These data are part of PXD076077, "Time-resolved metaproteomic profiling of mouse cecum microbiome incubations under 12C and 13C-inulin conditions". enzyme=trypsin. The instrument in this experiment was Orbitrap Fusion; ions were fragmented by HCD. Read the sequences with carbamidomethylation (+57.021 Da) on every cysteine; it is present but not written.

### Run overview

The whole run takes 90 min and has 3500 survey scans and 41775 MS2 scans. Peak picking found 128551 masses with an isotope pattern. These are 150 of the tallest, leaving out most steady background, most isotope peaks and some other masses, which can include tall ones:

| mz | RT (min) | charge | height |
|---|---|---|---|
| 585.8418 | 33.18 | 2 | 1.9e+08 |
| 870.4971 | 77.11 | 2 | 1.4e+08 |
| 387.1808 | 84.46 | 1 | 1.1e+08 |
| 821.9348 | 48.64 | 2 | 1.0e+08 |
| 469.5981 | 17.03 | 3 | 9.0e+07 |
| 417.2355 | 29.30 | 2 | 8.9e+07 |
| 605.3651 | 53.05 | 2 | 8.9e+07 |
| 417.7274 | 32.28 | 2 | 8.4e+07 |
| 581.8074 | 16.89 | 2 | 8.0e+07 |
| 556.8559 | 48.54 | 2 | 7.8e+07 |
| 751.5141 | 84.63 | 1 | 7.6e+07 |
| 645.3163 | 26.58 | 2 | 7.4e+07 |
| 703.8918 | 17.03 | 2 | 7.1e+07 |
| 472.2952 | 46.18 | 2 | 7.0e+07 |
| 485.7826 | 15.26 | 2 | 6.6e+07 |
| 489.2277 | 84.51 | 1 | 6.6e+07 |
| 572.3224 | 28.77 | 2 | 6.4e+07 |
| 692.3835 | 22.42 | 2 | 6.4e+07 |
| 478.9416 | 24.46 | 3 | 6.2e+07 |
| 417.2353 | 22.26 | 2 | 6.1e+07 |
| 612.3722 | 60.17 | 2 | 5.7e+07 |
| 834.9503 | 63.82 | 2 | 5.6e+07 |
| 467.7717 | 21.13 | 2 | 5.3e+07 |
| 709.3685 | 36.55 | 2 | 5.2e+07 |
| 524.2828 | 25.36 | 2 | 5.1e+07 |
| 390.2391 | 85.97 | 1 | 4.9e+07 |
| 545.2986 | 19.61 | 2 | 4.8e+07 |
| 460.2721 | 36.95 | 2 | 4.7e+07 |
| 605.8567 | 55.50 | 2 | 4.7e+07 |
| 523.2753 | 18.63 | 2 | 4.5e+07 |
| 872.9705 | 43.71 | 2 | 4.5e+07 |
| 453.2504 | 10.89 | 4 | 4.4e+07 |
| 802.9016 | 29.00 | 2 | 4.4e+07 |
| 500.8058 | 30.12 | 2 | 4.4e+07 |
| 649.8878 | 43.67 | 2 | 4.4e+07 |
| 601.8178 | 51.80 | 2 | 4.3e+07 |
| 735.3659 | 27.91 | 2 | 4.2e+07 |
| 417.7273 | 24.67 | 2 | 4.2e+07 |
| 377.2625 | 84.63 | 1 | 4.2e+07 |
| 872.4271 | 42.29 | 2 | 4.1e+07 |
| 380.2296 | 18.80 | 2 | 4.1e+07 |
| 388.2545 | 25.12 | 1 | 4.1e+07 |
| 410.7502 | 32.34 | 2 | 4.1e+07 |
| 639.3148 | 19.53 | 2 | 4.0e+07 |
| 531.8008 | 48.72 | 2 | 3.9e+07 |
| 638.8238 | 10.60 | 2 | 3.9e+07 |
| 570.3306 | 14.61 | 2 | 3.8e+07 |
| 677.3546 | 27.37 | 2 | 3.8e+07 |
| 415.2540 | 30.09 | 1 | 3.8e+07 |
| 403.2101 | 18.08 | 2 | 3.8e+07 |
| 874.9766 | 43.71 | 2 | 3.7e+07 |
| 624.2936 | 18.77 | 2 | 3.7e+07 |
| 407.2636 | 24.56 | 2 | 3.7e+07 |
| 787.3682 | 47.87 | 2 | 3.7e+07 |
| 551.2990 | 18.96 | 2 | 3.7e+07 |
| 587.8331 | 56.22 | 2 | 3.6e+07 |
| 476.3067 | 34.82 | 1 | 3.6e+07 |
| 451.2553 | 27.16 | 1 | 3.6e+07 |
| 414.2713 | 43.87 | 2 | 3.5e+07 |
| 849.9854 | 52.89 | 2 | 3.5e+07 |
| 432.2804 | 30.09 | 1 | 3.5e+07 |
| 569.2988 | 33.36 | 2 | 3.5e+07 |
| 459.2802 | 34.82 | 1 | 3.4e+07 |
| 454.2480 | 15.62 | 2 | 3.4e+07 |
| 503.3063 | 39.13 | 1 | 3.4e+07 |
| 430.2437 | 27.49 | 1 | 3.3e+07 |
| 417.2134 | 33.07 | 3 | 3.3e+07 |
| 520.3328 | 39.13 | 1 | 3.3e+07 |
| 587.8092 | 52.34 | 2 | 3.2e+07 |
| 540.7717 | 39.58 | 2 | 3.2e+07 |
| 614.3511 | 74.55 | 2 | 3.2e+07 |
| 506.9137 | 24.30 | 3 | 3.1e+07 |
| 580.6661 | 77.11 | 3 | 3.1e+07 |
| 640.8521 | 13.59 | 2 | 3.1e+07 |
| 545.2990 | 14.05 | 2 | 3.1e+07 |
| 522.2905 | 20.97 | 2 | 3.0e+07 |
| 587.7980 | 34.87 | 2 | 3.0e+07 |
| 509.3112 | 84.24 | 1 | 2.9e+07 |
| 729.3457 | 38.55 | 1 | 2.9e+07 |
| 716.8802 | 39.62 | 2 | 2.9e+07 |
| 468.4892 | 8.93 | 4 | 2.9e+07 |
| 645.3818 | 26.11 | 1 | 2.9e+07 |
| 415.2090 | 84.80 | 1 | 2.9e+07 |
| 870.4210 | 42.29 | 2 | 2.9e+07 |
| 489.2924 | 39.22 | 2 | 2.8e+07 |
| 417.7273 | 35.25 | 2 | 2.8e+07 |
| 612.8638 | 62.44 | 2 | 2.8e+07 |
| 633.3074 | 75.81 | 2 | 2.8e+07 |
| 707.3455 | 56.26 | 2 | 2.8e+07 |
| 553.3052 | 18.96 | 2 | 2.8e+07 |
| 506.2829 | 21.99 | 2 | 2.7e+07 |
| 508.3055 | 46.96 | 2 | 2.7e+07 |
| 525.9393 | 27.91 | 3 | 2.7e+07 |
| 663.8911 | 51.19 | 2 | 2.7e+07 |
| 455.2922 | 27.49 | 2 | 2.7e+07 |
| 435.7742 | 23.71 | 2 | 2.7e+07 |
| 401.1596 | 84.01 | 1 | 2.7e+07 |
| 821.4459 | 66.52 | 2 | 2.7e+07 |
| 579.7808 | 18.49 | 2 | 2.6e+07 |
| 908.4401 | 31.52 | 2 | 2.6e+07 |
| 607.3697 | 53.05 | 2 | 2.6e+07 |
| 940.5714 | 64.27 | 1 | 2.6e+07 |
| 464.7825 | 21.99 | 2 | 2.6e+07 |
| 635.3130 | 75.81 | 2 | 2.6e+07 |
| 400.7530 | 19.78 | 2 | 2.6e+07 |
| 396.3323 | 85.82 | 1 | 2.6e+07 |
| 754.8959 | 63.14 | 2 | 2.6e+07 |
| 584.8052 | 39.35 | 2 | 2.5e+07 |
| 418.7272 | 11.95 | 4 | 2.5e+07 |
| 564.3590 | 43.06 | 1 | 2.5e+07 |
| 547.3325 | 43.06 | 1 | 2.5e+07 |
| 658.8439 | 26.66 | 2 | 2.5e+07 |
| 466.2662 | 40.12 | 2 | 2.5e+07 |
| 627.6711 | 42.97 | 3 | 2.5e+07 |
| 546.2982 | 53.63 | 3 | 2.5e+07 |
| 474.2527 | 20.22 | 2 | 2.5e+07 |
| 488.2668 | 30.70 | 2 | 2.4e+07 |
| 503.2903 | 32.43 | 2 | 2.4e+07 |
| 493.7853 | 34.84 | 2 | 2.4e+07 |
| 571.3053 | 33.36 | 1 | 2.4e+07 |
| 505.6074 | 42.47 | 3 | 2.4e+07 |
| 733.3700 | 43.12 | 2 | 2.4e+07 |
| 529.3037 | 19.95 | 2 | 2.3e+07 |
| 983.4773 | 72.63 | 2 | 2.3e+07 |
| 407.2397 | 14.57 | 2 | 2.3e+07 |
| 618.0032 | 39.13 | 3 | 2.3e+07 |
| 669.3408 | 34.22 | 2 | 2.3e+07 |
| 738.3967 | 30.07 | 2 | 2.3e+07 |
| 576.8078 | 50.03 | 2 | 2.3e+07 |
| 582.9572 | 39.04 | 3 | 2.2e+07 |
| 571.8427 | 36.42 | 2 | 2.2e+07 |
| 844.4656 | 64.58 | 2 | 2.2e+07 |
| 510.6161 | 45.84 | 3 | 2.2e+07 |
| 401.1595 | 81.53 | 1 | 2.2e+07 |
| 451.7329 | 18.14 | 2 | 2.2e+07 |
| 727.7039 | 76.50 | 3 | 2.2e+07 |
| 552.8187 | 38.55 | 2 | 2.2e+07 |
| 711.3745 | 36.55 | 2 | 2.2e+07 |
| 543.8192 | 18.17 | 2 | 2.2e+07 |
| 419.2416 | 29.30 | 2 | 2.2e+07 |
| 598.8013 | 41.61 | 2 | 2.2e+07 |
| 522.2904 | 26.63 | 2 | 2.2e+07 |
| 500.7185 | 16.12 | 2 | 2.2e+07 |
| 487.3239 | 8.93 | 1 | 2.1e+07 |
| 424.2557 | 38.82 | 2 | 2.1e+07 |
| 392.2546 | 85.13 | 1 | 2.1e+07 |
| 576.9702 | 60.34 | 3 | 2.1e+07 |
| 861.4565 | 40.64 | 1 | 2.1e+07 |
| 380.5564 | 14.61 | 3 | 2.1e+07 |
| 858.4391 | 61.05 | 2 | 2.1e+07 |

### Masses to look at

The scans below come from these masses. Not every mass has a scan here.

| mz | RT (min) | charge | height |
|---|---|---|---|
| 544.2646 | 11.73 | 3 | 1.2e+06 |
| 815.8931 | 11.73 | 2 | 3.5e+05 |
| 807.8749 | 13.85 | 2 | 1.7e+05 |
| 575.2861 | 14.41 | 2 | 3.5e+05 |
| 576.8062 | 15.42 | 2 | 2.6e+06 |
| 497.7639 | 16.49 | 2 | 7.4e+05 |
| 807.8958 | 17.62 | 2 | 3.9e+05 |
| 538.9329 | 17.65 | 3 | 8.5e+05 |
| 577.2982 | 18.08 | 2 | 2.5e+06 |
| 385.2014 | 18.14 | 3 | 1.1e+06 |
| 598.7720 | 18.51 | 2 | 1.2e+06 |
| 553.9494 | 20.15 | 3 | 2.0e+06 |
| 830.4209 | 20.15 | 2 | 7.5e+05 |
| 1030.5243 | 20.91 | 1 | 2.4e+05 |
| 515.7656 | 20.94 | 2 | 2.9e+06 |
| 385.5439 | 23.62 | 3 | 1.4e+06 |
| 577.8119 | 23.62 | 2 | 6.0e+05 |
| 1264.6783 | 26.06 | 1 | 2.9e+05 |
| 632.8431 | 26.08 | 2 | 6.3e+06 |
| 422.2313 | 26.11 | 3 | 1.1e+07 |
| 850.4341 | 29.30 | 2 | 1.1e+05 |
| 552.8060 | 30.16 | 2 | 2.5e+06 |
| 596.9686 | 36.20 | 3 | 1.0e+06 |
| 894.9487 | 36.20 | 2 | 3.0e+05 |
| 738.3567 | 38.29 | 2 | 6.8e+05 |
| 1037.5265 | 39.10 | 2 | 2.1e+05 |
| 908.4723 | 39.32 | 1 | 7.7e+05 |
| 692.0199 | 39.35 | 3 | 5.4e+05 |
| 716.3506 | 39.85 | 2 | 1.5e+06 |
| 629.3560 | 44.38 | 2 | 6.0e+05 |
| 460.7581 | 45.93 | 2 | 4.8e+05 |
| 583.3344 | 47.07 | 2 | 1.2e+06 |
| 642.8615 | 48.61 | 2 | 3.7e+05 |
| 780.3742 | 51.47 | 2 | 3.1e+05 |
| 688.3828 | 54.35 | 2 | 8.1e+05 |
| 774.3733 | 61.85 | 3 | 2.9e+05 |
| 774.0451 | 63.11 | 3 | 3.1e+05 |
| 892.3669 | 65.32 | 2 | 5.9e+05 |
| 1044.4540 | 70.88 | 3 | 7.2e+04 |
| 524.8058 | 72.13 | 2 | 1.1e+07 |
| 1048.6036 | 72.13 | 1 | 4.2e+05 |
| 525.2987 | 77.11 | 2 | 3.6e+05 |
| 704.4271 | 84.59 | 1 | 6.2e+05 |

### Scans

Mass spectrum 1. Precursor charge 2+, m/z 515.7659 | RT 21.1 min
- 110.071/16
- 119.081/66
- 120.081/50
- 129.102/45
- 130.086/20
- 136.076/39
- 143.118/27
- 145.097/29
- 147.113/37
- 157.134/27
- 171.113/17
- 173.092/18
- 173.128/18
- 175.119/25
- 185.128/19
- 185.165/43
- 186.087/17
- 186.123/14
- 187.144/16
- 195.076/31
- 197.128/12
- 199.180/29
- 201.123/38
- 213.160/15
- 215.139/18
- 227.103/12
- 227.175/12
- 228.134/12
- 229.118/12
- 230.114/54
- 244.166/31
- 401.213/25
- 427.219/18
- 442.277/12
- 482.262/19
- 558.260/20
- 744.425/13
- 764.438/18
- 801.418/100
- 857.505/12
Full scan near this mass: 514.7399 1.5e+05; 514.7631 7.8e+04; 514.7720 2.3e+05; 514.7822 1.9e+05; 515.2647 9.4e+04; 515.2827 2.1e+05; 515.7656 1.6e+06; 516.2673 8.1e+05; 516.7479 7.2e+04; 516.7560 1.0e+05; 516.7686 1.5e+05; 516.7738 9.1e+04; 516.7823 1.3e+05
Best hit: TQPESLMPK
How sure: very likely
Fragment ions:
129.102	y1-H2O
130.086	y1-NH3
147.113	y1
230.114	b2
244.166	y2
401.213	y7++
427.219	int(PESL)
558.260	int(PESLM)
801.418	y7

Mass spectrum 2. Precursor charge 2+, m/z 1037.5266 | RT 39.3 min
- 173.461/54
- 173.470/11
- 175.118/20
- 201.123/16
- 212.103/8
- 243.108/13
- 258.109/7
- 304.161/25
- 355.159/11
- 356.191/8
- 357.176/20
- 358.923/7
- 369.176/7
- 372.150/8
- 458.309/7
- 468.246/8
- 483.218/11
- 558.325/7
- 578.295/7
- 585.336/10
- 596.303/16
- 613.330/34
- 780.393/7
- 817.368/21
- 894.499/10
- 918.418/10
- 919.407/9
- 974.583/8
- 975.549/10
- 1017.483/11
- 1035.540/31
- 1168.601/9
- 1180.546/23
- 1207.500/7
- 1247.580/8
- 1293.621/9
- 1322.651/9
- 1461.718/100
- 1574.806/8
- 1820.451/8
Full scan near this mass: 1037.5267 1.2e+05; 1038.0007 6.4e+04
Best hit: KENQLPAIYVTPEATDER
How sure: near certain
Fragment ions:
175.118	y1
201.123	int(VT)
243.108	int(NQ)
304.161	y2
355.159	b3-NH3
356.191	int(NQL)
372.150	int(ENQ)
483.218	b4-NH3
585.336	a5
596.303	b5-NH3
613.330	b5
817.368	y7
894.499	b8
918.418	y8
1017.483	y9
1180.546	y10
1293.621	y11
1461.718	y13
1574.806	y14

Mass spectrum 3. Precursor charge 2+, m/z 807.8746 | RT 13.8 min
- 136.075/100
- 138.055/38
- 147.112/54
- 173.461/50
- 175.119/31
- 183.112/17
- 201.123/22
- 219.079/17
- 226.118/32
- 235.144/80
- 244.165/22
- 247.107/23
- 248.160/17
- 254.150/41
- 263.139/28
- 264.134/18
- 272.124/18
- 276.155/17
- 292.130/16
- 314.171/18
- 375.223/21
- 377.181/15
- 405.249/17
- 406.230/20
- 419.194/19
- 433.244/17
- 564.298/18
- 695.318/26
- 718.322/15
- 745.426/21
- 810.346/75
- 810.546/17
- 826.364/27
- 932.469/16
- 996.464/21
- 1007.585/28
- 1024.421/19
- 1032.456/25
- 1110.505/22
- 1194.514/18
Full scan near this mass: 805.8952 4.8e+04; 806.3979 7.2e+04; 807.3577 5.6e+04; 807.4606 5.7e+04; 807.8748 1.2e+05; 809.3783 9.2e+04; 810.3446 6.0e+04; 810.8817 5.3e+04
Best hit: YVNQNGLM[+15.9949]DGTSATK
How sure: near certain
Fragment ions:
136.075	immonium Y
147.112	y1
235.144	a2
248.160	y2
263.139	b2
377.181	b3
406.230	y4
564.298	y6
826.364	y8
932.469	y10-CH4SO
996.464	y10
1110.505	y11

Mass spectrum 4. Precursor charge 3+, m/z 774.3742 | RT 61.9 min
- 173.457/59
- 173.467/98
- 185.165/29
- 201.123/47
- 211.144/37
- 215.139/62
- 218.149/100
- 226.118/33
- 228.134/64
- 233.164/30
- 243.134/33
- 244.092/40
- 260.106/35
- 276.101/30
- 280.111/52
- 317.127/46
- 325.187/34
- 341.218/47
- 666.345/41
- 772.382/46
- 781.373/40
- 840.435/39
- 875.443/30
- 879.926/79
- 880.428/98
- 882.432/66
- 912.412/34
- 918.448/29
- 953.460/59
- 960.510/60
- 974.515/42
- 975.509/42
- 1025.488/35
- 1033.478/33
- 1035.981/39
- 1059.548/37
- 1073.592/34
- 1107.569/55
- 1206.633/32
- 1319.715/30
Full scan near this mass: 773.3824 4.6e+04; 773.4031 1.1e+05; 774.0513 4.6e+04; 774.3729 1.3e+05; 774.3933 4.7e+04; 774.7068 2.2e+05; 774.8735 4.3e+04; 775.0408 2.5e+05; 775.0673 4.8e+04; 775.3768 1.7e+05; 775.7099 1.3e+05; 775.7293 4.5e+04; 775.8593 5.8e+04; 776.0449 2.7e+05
Best hit: VGVCFGSAGPGAVHLMN[+0.9840]GLYDAK
How sure: very likely
Fragment ions:
201.123	y2-NH3
218.149	y2
226.118	int(AGP)
228.134	int(GAV)
317.127	int(GVC)
325.187	int(PGAV)
666.345	y6
772.382	y15++
781.373	y7
879.926	y18++
880.428	y18++ isotope
912.412	y8
953.460	y19++
1025.488	y9
1033.478	y20++

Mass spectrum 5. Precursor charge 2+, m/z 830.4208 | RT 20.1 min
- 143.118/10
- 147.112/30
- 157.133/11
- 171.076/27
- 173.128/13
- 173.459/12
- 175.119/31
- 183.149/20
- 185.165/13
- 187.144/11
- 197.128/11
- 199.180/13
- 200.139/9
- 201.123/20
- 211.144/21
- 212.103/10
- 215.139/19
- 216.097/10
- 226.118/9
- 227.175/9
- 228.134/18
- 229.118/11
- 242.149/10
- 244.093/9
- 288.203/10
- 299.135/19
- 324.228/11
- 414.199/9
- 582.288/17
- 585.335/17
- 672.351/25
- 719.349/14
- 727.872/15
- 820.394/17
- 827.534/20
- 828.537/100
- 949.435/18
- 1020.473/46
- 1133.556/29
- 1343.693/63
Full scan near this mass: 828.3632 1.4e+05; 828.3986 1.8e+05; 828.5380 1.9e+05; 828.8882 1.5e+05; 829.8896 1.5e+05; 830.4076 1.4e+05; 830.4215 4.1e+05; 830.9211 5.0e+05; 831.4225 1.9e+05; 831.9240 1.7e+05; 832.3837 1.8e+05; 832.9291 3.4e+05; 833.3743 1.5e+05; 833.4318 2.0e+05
Best hit: STQPLLAETHGGYSAK
How sure: near certain
Fragment ions:
147.112	y1
171.076	b2-H2O
183.149	int(PL-CO)
199.180	int(LL-CO)
200.139	y2-H2O
201.123	y2-NH3
211.144	int(PL)
226.118	int(QP)
227.175	int(LL)
299.135	b3-H2O
324.228	int(PLL)
414.199	b4
582.288	y6
672.351	y13++
719.349	y7
727.872	y14-NH3++
820.394	y8
949.435	y9
1020.473	y10
1133.556	y11
1343.693	y13

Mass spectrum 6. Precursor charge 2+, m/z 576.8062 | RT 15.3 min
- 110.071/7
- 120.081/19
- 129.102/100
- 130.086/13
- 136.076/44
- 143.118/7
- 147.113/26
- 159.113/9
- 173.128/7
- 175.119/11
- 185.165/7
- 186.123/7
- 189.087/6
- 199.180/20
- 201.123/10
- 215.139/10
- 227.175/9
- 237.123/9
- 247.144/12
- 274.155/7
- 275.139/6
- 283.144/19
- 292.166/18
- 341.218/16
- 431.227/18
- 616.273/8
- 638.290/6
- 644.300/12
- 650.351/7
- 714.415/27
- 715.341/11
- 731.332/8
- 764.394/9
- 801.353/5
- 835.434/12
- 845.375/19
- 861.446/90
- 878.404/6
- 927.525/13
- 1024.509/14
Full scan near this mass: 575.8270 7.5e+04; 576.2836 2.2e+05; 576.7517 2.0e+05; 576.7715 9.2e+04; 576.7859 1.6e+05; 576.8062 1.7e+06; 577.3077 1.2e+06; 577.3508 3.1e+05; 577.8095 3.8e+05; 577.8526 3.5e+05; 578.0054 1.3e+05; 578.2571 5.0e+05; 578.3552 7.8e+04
Best hit: KYPNGFEAVK
How sure: near certain
Fragment ions:
120.081	immonium F
129.102	y1-H2O
130.086	y1-NH3
136.076	immonium Y
147.113	y1
274.155	b2-H2O
275.139	b2-NH3
292.166	b2
431.227	y8++
616.273	int(PNGFEA)
650.351	y6
764.394	y7
861.446	y8
1024.509	y9

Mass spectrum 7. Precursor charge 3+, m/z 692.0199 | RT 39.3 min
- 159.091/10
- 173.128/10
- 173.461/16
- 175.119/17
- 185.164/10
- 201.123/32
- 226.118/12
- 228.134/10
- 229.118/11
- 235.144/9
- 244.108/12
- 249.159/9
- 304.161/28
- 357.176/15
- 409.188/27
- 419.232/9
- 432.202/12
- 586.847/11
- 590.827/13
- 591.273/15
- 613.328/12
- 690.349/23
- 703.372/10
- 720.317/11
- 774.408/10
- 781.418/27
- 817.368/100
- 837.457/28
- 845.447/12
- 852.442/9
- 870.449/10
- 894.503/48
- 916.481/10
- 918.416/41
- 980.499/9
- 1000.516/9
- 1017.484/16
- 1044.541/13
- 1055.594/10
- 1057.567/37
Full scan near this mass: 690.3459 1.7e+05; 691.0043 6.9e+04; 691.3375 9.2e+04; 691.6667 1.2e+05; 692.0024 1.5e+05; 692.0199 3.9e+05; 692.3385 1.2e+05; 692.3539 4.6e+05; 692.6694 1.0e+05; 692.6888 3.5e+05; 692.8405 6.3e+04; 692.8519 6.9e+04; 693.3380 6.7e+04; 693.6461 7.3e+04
Same neutral mass as scan 2, at another charge and at about the same time. Recurring here: scan 2's b5, b8, y1, y2, y7, y8 and y9.
Best hit: KENQLPAIYVTPEATDER
How sure: near certain
Fragment ions:
173.128	int(VT-CO)
175.119	y1
201.123	int(VT)
304.161	y2
409.188	y7++
591.273	y5
613.328	b5
720.317	y6
781.418	b7
817.368	y7
894.503	b8
918.416	y8
1017.484	y9
1057.567	b9

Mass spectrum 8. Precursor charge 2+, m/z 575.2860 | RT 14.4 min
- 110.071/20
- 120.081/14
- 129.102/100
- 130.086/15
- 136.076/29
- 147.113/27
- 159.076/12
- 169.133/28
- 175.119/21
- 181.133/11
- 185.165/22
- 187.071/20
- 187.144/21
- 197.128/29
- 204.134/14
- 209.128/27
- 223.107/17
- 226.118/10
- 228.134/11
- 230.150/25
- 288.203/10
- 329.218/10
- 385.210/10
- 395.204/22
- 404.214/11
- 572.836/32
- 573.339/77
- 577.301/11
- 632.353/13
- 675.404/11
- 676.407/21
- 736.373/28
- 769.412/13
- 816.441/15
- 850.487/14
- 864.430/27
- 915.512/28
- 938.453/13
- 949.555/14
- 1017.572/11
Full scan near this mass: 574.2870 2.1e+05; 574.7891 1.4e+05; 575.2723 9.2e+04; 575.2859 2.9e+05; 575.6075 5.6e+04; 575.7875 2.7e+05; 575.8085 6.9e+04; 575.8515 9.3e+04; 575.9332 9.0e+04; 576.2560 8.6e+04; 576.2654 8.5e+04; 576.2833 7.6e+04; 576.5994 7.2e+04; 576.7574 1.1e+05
Best hit: GEVQNNIGYR
How sure: near certain
Fragment ions:
136.076	immonium Y
159.076	a2
175.119	y1
187.071	b2
395.204	y3
736.373	y6
864.430	y7

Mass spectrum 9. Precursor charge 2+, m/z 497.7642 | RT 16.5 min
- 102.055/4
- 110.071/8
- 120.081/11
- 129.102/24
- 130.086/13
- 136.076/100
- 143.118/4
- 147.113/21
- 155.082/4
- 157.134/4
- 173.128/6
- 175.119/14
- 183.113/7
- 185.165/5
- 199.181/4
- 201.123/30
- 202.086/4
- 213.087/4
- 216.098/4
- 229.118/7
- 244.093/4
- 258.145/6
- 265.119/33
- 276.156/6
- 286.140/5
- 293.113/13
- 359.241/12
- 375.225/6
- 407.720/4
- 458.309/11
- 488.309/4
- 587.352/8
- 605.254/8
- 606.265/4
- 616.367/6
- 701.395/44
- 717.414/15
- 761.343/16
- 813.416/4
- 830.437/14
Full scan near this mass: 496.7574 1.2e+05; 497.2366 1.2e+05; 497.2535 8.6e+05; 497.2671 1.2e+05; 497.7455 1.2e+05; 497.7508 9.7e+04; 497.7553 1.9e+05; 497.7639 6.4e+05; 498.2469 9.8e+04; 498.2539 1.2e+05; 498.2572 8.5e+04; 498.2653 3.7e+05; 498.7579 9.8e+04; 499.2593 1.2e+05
Best hit: GGYTQIVEK
How sure: near certain
Fragment ions:
102.055	immonium E
129.102	y1-H2O
130.086	y1-NH3
136.076	immonium Y
147.113	y1
258.145	y2-H2O
276.156	y2
375.225	y3
488.309	y4
616.367	y5
717.414	y6

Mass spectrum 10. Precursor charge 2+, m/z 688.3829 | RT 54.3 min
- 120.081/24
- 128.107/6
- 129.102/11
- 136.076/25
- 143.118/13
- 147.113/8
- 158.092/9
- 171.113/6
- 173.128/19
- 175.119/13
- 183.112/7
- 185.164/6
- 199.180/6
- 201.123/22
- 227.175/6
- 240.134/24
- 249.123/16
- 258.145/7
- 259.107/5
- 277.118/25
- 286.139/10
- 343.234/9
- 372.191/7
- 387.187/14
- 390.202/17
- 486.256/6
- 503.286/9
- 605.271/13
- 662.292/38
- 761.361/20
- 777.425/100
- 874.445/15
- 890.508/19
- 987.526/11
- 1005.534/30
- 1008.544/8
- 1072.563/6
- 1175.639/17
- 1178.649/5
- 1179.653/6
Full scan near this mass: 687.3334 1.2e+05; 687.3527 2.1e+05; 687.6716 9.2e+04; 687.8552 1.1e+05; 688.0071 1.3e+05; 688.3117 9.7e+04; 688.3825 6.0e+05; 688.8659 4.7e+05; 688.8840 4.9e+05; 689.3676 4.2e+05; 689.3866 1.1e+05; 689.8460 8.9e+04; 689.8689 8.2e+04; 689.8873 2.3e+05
Best hit: VTGIDIPYTIGAR
How sure: near certain
Fragment ions:
136.076	immonium Y
143.118	int(GI-CO)
158.092	y1-NH3
171.113	int(GI)
173.128	a2
175.119	y1
183.112	b2-H2O
201.123	b2
240.134	b3-H2O
258.145	b3
286.139	int(GID)
387.187	int(TGID)
486.256	b5
777.425	y7
890.508	y8
987.526	y9-H2O
1005.534	y9
1175.639	y11

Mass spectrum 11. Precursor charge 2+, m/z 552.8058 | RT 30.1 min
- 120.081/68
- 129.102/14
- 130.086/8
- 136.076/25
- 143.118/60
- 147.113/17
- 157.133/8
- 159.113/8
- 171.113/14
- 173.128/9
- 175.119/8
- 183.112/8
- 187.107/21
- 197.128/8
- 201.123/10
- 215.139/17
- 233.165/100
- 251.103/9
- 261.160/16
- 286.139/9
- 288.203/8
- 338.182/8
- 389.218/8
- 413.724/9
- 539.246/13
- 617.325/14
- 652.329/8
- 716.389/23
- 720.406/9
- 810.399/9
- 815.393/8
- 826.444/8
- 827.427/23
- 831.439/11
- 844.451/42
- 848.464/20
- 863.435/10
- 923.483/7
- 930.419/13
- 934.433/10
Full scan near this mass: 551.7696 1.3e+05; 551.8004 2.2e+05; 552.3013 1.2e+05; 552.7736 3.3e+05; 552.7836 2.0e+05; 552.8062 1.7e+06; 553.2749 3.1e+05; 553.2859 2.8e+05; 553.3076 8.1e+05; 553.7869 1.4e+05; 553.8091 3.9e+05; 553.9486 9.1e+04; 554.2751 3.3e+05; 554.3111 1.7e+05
Best hit: FIQVNNLEK
How sure: near certain
Fragment ions:
120.081	immonium F
129.102	y1-H2O
130.086	y1-NH3
147.113	y1
233.165	a2
261.160	b2
389.218	b3
413.724	y7-H2O++
617.325	y5
716.389	y6
826.444	y7-H2O
827.427	y7-NH3
844.451	y7

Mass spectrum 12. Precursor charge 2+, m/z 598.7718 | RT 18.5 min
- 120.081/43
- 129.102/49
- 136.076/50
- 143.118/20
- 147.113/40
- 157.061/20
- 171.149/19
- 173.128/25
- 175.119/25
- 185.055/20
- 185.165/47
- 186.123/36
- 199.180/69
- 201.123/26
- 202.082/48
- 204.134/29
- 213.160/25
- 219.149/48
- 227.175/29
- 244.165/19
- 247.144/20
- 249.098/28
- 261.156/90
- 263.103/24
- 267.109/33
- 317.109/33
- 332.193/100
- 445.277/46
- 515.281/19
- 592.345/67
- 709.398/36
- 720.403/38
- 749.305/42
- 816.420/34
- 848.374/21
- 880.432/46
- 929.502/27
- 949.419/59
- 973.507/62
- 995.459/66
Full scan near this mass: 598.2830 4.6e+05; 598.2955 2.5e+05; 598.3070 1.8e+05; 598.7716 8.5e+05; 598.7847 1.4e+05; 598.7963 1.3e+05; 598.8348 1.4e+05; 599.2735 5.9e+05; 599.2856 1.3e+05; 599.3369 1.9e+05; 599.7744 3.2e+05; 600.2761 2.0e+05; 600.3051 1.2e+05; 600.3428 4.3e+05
Best hit: SNDCQFLAGGK
How sure: near certain
Fragment ions:
120.081	immonium F
129.102	y1-H2O
147.113	y1
185.055	b2-NH3
186.123	y2-H2O
202.082	b2
204.134	y2
261.156	y3
317.109	b3
332.193	y4
445.277	y5
592.345	y6
720.403	y7
880.432	y8
995.459	y9

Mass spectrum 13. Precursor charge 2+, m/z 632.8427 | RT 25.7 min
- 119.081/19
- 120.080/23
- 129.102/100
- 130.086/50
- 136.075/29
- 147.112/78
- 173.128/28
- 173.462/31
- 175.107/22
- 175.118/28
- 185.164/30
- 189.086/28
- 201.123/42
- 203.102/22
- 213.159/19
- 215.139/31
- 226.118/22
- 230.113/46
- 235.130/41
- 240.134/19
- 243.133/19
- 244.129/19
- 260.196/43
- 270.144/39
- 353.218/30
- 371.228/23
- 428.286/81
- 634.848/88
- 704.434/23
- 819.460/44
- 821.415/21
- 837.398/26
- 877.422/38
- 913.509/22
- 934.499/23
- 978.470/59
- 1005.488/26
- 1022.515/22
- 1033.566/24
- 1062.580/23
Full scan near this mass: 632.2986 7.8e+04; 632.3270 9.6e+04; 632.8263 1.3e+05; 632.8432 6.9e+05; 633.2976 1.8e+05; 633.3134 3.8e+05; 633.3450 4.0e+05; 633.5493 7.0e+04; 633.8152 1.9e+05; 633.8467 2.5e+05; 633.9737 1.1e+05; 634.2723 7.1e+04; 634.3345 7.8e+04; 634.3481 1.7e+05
Best hit: TTDKDYLPAIK
How sure: near certain
Fragment ions:
129.102	y1-H2O
130.086	y1-NH3
136.075	immonium Y
147.112	y1
175.107	a2
203.102	b2
260.196	y2
428.286	y4
704.434	y6
819.460	y7
837.398	b7
1005.488	b9
1062.580	y9

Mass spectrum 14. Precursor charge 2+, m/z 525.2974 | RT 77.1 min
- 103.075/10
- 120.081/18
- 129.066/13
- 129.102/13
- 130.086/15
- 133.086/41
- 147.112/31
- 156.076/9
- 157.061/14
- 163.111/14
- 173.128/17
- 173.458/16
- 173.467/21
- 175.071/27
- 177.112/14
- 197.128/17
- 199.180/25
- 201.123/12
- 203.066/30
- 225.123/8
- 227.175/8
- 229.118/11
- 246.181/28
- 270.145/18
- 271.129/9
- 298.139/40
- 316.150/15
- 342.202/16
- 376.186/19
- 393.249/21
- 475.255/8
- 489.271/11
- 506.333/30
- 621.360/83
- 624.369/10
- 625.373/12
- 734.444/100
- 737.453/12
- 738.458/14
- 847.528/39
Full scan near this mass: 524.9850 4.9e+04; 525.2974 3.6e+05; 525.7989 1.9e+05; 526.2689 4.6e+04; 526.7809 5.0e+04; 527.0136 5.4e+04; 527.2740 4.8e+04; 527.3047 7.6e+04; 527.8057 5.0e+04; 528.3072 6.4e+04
Best hit: N[+0.9840]SLIDLFVK
How sure: near certain
Fragment ions:
120.081	immonium F
129.102	y1-H2O
130.086	y1-NH3
147.112	y1
173.128	int(SL-CO)
175.071	a2
199.180	int(LI-CO)
201.123	int(SL)
203.066	b2
227.175	int(LI)
229.118	int(ID)
246.181	y2
298.139	b3-H2O
316.150	b3
342.202	int(LID)
376.186	int(DLF)
393.249	y3
475.255	int(DLFV)
489.271	int(IDLF)
506.333	y4
621.360	y5
734.444	y6
847.528	y7

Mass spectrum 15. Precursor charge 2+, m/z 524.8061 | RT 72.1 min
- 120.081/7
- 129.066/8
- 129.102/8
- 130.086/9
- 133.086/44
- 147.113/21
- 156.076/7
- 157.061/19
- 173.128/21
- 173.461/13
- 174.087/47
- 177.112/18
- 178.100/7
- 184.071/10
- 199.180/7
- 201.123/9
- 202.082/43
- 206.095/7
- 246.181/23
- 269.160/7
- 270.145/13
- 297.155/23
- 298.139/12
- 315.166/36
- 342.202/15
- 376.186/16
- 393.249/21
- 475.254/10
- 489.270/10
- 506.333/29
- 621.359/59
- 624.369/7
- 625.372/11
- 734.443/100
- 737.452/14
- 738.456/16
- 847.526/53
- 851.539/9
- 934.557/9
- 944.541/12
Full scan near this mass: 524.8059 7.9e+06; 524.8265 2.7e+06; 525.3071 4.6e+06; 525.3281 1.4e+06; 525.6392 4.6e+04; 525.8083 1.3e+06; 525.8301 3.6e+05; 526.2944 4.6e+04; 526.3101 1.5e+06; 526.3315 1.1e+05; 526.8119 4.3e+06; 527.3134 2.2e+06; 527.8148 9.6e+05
Relative to scan 14, this peptide measures about 0.98 Da lighter. Recurring here: scan 14's y1, y2, y3, y4, y5, y6 and y7. Moved by the same mass: scan 14's b2 to 202.082, b3 to 315.166.
Best hit: NSLIDLFVK
How sure: near certain
Fragment ions:
120.081	immonium F
129.102	y1-H2O
130.086	y1-NH3
147.113	y1
173.128	int(SL-CO)
174.087	a2
184.071	b2-H2O
201.123	int(SL)
202.082	b2
246.181	y2
297.155	b3-H2O
298.139	b3-NH3
315.166	b3
342.202	int(LID)
376.186	int(DLF)
393.249	y3
475.254	int(DLFV)
489.270	int(IDLF)
506.333	y4
621.359	y5
734.443	y6
847.526	y7
934.557	y8

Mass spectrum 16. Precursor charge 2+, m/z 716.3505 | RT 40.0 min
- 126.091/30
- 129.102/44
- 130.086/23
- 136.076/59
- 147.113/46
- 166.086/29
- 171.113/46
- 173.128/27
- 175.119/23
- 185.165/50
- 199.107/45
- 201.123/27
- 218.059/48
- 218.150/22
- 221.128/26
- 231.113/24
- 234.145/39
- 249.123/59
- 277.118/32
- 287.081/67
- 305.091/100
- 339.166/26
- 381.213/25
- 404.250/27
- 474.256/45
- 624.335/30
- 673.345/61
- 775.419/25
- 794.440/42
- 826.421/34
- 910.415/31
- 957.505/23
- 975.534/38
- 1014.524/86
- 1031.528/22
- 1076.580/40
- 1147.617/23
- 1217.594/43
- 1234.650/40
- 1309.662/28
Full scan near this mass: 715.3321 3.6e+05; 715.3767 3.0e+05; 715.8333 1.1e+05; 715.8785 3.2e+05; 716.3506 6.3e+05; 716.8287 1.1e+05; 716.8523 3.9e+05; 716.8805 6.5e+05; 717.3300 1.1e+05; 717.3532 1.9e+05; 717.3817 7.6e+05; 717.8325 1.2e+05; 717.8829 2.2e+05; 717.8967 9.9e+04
Best hit: CGSIGYGIATAYAK
How sure: near certain
Fragment ions:
129.102	y1-H2O
130.086	y1-NH3
136.076	immonium Y
147.113	y1
201.123	y2-NH3
218.059	b2
218.150	y2
287.081	b3-H2O
305.091	b3
381.213	y3
624.335	y6
794.440	y8
957.505	y9
1014.524	y10
Likely interfering peptide: TPSATSIEIEGISK (2+), giving b2 199.107, y2 234.145, y4 404.250, y7 775.419, y9 975.534, y10 1076.580, y11 1147.617, y12 1234.650

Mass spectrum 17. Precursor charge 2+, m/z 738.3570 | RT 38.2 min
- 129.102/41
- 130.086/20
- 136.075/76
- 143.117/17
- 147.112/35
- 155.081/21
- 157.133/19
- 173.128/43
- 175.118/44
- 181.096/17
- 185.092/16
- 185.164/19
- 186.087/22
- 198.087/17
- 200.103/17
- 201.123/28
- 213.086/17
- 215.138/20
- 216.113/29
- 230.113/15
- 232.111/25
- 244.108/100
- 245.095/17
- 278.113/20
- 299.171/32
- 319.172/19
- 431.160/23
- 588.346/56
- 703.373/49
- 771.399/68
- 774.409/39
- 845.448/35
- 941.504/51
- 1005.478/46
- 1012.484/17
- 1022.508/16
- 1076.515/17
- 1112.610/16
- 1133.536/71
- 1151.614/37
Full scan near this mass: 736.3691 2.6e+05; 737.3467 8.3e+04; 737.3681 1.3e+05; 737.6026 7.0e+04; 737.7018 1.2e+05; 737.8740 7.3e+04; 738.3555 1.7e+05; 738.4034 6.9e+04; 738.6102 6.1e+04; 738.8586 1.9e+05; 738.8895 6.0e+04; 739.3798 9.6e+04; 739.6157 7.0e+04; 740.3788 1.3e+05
Best hit: unknown

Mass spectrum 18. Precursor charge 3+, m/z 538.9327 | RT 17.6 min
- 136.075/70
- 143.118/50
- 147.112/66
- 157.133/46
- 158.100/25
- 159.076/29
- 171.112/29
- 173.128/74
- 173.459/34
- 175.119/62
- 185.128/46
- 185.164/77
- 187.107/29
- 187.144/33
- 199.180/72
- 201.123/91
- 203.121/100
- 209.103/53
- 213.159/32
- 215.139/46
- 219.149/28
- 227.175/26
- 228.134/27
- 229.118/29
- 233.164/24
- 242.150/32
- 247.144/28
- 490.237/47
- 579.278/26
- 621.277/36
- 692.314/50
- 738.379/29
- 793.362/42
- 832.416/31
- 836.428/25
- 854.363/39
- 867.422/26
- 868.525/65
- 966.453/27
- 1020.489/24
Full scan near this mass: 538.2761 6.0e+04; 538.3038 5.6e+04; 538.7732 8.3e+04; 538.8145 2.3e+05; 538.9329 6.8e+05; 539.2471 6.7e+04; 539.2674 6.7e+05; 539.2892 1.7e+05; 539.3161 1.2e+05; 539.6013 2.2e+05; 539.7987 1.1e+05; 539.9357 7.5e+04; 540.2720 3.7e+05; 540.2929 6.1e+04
Best hit: MVVQHNLTAMNSNR
How sure: near certain
Fragment ions:
175.119	y1
203.121	a2
490.237	y4
579.278	y10++
621.277	y5
692.314	y6
793.362	y7
1020.489	y9

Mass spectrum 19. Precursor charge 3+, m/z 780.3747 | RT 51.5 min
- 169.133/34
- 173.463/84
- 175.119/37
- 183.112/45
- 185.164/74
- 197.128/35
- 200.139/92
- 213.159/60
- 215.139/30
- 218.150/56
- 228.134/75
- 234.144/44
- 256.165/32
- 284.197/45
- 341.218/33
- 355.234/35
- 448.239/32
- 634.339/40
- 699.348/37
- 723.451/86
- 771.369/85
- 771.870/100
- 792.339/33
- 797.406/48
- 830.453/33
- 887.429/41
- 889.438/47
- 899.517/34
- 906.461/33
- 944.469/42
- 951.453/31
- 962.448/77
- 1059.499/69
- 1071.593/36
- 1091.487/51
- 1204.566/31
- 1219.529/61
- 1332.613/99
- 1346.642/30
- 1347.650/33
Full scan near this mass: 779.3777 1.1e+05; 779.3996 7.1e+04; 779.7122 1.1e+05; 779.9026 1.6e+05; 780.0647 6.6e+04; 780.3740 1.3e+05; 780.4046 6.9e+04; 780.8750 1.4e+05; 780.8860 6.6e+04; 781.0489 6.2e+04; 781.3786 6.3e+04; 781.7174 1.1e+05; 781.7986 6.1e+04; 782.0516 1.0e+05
Best hit: VGVCFGSAGPGAVHLM[+15.9949]N[+0.9840]GLYDAK at M+2
How sure: toss-up
Alternatives: VGVCFGSAGPGAVHLM[+15.9949]NGLYDAK at M+3 (long shot)
Fragment ions, assuming the first:
200.139	y2-H2O
218.150	y2
256.165	b3
771.369	y15-H2O++
771.870	y15-NH3++

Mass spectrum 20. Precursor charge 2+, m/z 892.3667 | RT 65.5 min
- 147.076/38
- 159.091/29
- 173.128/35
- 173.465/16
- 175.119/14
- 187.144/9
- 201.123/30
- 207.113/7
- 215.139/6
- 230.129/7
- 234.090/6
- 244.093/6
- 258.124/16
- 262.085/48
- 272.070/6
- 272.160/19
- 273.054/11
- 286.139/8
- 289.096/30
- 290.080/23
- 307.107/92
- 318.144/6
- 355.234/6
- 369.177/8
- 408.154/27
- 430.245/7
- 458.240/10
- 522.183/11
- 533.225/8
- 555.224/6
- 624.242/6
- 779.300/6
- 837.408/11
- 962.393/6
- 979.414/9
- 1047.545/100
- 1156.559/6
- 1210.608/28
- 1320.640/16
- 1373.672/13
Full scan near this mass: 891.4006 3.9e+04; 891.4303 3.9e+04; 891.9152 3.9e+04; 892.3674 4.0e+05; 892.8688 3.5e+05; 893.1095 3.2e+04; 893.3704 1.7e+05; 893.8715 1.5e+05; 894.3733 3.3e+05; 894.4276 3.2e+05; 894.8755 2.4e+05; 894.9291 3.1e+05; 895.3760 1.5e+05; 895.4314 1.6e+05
Best hit: TVAWYDNEYSFTCQ
How sure: near certain
Fragment ions:
147.076	y1
159.091	immonium W
173.128	a2
201.123	b2
230.129	int(AW-CO)
234.090	int(TC-CO)
244.093	int(NE)
258.124	int(AW)
262.085	int(TC)
272.160	b3
289.096	y2-H2O
290.080	y2-NH3
307.107	y2
408.154	y3
430.245	a4
458.240	b4
522.183	int(YDNE)
555.224	y4
624.242	y5-H2O
962.393	b8-NH3
979.414	b8

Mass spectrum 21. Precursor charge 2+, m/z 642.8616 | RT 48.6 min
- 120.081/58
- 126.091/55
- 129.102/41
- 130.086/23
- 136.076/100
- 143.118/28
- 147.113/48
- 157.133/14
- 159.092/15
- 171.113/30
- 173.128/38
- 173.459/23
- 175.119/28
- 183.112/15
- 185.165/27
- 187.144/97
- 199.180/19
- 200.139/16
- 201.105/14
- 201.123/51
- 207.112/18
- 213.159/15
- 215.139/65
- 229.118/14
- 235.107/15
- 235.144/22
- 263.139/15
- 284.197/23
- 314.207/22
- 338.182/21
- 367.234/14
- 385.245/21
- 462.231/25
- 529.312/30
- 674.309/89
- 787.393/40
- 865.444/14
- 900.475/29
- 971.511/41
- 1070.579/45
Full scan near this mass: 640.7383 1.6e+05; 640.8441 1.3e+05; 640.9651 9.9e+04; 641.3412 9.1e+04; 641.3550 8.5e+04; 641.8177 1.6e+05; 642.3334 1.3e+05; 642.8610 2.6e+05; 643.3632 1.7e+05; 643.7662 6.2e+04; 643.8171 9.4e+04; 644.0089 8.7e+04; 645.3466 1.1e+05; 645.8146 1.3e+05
Best hit: TIVAILPDTGER
How sure: toss-up
Alternatives: TIVALLPDTGER (toss-up)
Fragment ions, assuming the first:
175.119	y1
187.144	a2
215.139	b2
284.197	int(IVA)
314.207	b3
367.234	b4-H2O
385.245	b4
462.231	y4
674.309	y6
787.393	y7
900.475	y8
971.511	y9
1070.579	y10

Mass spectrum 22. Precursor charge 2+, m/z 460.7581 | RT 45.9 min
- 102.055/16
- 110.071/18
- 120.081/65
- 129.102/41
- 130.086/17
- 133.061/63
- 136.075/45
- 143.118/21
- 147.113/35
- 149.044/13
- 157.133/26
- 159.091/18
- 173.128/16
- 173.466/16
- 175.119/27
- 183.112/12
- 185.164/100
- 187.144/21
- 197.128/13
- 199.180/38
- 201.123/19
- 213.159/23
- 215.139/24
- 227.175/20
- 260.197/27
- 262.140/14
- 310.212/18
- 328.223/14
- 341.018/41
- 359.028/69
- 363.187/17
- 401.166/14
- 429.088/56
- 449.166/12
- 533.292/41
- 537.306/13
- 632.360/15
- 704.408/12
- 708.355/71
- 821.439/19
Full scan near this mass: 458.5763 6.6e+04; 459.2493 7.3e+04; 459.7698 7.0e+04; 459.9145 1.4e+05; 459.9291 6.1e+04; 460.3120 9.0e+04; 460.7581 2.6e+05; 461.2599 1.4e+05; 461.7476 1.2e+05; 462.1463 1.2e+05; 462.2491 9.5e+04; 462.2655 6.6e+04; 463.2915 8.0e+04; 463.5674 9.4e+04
Best hit: VLGFEDIK
How sure: very likely
Fragment ions:
102.055	immonium E
120.081	immonium F
129.102	y1-H2O
130.086	y1-NH3
147.113	y1
185.164	a2
213.159	b2
260.197	y2
449.166	int(GFED)
708.355	y6
821.439	y7

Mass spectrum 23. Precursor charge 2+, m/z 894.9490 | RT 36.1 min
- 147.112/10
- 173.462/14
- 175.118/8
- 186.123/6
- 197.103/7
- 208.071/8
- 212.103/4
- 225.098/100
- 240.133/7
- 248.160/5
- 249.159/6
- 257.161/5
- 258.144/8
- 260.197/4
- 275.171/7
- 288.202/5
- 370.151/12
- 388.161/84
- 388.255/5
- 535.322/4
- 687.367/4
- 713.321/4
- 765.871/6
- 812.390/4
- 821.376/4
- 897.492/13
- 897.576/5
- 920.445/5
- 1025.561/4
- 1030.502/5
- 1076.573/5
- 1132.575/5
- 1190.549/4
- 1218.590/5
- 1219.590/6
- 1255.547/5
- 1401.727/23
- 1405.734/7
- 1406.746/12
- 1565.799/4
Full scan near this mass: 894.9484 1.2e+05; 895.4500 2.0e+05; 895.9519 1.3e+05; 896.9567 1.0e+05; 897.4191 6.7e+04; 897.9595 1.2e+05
Best hit: SHYPEVVDQQAFIQK
How sure: near certain
Fragment ions:
147.112	y1
197.103	a2
225.098	b2
257.161	y2-H2O
258.144	y2-NH3
275.171	y2
370.151	b3-H2O
388.161	b3
388.255	y3
535.322	y4
713.321	b6
812.390	b7
1076.573	y9
1401.727	y12

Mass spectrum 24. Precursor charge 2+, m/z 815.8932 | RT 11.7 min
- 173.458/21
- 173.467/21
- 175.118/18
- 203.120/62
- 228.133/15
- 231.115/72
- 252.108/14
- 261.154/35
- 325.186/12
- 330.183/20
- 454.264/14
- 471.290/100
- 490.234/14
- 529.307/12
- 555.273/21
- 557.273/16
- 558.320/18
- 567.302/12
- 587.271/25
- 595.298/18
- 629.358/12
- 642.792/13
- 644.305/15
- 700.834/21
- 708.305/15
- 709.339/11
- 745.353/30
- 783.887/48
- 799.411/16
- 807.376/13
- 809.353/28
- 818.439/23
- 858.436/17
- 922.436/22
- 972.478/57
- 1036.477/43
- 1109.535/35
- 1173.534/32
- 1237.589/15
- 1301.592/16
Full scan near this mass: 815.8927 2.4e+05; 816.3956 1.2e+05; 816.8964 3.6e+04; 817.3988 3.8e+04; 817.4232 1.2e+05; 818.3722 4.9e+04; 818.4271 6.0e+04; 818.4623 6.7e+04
Against scan 18, this peptide measures about 16.00 Da heavier. Shared peaks include that scan's y1 and y4. Moved by the same mass, divided by the ion's charge: that scan's y6 to 708.305, y7 to 809.353, y9 to 1036.477, y10++ to 587.271.
Best hit: MVVQHNLTAM[+15.9949]NSNR
How sure: near certain
Fragment ions:
175.118	y1
203.120	a2
228.133	int(VQ)
231.115	b2
252.108	int(HN)
330.183	b3
490.234	y4
555.273	y10-CH4SO++
567.302	a5
587.271	y10++
595.298	b5
642.792	y11-NH3++
644.305	y6-CH4SO
700.834	y12++
708.305	y6
709.339	b6
745.353	y7-CH4SO
783.887	p-CH4SO++
807.376	p-NH3++
809.353	y7
858.436	y8-CH4SO
922.436	y8
972.478	y9-CH4SO
1036.477	y9
1109.535	y10-CH4SO
1173.534	y10
1237.589	y11-CH4SO
1301.592	y11

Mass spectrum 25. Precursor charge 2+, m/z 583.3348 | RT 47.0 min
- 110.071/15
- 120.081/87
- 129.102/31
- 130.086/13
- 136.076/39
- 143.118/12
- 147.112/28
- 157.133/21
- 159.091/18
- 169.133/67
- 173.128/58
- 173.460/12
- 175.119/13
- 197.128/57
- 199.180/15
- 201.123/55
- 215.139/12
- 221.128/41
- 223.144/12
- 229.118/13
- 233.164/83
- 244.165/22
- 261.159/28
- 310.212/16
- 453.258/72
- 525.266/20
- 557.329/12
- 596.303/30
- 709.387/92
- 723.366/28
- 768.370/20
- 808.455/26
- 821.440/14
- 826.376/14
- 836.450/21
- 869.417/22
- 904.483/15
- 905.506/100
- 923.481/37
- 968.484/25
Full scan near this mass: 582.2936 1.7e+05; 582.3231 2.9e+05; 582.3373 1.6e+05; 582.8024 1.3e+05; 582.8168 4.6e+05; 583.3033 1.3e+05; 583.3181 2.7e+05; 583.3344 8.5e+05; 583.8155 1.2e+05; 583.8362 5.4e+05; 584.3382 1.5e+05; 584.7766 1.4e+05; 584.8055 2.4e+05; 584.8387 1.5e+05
Best hit: IFPVLAGSAYK
How sure: near certain
Fragment ions:
120.081	immonium F
129.102	y1-H2O
130.086	y1-NH3
136.076	immonium Y
147.112	y1
169.133	int(PV-CO)
197.128	int(PV)
233.164	a2
261.159	b2
310.212	int(PVL)
453.258	y9++
525.266	y5
596.303	y6
709.387	y7
808.455	y8
905.506	y9

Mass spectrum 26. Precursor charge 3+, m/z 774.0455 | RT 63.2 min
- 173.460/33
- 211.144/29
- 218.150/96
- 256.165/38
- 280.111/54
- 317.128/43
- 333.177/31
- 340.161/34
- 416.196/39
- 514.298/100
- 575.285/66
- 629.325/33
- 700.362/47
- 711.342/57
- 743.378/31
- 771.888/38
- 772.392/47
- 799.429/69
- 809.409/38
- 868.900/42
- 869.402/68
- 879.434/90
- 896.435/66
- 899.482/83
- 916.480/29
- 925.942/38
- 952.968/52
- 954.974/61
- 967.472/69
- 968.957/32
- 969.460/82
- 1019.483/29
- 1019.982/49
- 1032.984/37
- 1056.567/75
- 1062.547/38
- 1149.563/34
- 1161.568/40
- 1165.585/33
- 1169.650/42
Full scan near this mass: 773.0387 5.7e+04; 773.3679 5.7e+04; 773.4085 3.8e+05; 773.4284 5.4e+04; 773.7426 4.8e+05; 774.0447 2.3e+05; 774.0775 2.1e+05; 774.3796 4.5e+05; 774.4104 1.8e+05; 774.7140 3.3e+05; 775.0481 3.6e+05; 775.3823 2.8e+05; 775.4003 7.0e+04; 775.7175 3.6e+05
Against scan 4, the neutral mass is about 0.99 Da lighter. Shared peaks include scan 4's y2. Moved by the same mass, divided by the ion's charge: scan 4's y15++ to 771.888, y18++ to 879.434, y19++ to 952.968, y20++ to 1032.984.
Best hit: VGVCFGSAGPGAVHLMNGLYDAK
How sure: very likely
Fragment ions:
218.150	y2
256.165	b3
317.128	int(GVC)
333.177	y3
416.196	b4
743.378	y14++
771.888	y15++
772.392	y15++ isotope
879.434	y18++
952.968	y19++
1032.984	y20++
1161.568	y10

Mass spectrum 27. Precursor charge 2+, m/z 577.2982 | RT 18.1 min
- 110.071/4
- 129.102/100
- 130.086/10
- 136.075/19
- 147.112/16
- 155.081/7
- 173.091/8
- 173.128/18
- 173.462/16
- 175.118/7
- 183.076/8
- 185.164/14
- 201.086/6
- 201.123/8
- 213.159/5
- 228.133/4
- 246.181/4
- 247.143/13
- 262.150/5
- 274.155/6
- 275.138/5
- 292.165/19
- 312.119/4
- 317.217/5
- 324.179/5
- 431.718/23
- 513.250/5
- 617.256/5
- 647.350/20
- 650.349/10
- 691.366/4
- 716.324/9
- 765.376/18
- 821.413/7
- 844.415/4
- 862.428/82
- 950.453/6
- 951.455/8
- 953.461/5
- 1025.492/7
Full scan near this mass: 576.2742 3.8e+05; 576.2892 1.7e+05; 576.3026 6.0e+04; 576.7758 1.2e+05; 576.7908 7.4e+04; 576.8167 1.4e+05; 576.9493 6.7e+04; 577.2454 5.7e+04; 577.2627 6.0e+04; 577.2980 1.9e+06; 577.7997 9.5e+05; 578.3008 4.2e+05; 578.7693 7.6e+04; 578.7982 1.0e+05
Compared with scan 6, the neutral mass is about 0.98 Da heavier. Shared peaks include that scan's b2, y1 and y6. Shifted by that mass, divided by the ion's charge: that scan's y7 to 765.376, y8 to 862.428, y8++ to 431.718, y9 to 1025.492.
Best hit: KYPN[+0.9840]GFEAVK
How sure: near certain
Fragment ions:
129.102	y1-H2O
130.086	y1-NH3
136.075	immonium Y
147.112	y1
173.091	int(EA-CO)
183.076	int(EA-H2O)
201.086	int(EA)
246.181	y2
274.155	b2-H2O
275.138	b2-NH3
292.165	b2
317.217	y3
431.718	y8++
513.250	y9++
617.256	int(PN[+0.9840]GFEA)
650.349	y6
765.376	y7
844.415	y8-H2O
862.428	y8
1025.492	y9

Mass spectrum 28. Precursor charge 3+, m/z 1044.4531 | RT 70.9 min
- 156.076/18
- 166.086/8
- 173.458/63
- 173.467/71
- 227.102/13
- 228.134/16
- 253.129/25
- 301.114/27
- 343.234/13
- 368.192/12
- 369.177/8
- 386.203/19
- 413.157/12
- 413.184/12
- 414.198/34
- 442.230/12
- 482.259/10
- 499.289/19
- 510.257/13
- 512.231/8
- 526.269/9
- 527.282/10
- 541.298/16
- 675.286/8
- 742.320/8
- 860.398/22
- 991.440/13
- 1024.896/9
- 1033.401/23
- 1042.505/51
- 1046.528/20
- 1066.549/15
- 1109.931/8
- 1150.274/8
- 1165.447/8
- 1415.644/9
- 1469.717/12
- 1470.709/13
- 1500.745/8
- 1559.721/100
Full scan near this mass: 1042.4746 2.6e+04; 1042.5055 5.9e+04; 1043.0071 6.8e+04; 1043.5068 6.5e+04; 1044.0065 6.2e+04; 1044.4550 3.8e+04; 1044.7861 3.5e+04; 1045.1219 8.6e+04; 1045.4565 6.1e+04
Best hit: GVAVDVPEWIPENCIQCNQCSYVCPH
How sure: very likely
Fragment ions:
156.076	y1
228.134	b3
253.129	y2
413.157	y3
413.184	int(PEW)
442.230	b5
512.231	y4
541.298	b6
675.286	y5
742.320	int(PENCIQ)
1024.896	y16-NH3++
1033.401	y16++
1066.549	b10

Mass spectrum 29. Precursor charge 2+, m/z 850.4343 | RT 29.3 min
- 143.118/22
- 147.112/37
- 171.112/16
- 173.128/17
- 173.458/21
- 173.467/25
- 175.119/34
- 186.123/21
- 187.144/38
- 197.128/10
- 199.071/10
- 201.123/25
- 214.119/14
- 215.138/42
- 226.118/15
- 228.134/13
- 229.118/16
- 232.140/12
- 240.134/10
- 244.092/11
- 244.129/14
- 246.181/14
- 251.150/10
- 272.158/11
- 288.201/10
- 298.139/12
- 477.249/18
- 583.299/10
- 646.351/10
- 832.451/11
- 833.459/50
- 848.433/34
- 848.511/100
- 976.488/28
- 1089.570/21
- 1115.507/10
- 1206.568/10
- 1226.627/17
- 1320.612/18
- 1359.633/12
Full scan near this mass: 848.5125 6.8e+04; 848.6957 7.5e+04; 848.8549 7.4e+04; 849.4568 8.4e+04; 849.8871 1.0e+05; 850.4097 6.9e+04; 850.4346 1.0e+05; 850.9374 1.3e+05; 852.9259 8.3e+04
Best hit: IVTCHLGNGASLCAVK
How sure: likely
Alternatives: ITVCHLGNGASLCAVK (long shot)
Fragment ions, assuming the first:
147.112	y1
246.181	y2
477.249	y4
976.488	y10
1089.570	y11
1226.627	y12

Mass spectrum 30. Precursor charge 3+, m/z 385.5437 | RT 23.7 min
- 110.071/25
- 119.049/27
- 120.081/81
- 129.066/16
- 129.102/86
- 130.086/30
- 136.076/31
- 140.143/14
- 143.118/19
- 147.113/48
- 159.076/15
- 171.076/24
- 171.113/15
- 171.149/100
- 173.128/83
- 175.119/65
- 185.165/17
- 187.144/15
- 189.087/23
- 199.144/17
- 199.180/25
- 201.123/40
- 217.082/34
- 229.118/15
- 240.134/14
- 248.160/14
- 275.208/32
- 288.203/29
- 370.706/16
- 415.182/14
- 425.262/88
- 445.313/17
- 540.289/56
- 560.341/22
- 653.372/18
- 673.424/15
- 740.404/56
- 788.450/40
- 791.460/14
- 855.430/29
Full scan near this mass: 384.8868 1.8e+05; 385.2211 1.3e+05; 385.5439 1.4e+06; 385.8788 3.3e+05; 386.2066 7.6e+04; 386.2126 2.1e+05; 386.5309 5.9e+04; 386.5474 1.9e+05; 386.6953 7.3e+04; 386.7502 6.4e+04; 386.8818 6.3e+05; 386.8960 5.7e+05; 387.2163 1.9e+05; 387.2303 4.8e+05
Best hit: VVTDSLDHLR
How sure: near certain
Fragment ions:
110.071	immonium H
171.149	a2
175.119	y1
199.144	b2
288.203	y2
370.706	y6++
425.262	y3
540.289	y4
653.372	y5
740.404	y6
855.430	y7

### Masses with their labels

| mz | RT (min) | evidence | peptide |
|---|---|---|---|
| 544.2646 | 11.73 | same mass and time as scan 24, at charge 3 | MVVQHNLTAM[+15.9949]NSNR |
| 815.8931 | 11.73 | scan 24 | MVVQHNLTAM[+15.9949]NSNR |
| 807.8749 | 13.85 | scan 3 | YVNQNGLM[+15.9949]DGTSATK |
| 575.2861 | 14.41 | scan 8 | GEVQNNIGYR |
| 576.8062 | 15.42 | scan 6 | KYPNGFEAVK |
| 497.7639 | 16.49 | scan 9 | GGYTQIVEK |
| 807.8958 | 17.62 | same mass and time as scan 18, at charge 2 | MVVQHNLTAMNSNR |
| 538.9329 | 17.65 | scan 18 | MVVQHNLTAMNSNR |
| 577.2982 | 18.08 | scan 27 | KYPN[+0.9840]GFEAVK |
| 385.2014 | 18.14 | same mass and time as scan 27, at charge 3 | KYPN[+0.9840]GFEAVK |
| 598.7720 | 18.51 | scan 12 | SNDCQFLAGGK |
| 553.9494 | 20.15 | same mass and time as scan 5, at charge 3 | STQPLLAETHGGYSAK |
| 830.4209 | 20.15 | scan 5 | STQPLLAETHGGYSAK |
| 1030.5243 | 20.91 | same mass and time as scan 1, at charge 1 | TQPESLMPK |
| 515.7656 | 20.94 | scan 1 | TQPESLMPK |
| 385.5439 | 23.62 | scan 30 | VVTDSLDHLR |
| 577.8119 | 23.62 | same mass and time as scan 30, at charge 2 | VVTDSLDHLR |
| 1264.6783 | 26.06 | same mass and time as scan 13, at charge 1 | TTDKDYLPAIK |
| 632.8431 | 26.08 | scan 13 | TTDKDYLPAIK |
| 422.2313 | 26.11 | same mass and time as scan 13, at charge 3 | TTDKDYLPAIK |
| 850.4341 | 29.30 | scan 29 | IVTCHLGNGASLCAVK (uncertain) |
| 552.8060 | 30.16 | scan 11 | FIQVNNLEK |
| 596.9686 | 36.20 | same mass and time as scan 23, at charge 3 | SHYPEVVDQQAFIQK |
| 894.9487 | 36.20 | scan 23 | SHYPEVVDQQAFIQK |
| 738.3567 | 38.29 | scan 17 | not assigned |
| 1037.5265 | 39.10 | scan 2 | KENQLPAIYVTPEATDER |
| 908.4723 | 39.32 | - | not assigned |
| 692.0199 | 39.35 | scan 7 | KENQLPAIYVTPEATDER |
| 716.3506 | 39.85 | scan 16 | CGSIGYGIATAYAK |
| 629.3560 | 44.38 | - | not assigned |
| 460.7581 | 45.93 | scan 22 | VLGFEDIK |
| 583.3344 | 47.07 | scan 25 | IFPVLAGSAYK |
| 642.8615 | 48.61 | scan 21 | TIVAILPDTGER (I or L uncertain) |
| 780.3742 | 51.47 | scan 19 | VGVCFGSAGPGAVHLM[+15.9949]N[+0.9840]GLYDAK at M+2 (only a guess) |
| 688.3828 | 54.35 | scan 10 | VTGIDIPYTIGAR |
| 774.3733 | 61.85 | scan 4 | VGVCFGSAGPGAVHLMN[+0.9840]GLYDAK |
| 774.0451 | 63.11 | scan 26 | VGVCFGSAGPGAVHLMNGLYDAK |
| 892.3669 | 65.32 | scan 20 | TVAWYDNEYSFTCQ |
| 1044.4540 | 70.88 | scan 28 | GVAVDVPEWIPENCIQCNQCSYVCPH |
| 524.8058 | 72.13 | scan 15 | NSLIDLFVK |
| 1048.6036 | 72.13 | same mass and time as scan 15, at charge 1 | NSLIDLFVK |
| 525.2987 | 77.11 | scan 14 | N[+0.9840]SLIDLFVK |
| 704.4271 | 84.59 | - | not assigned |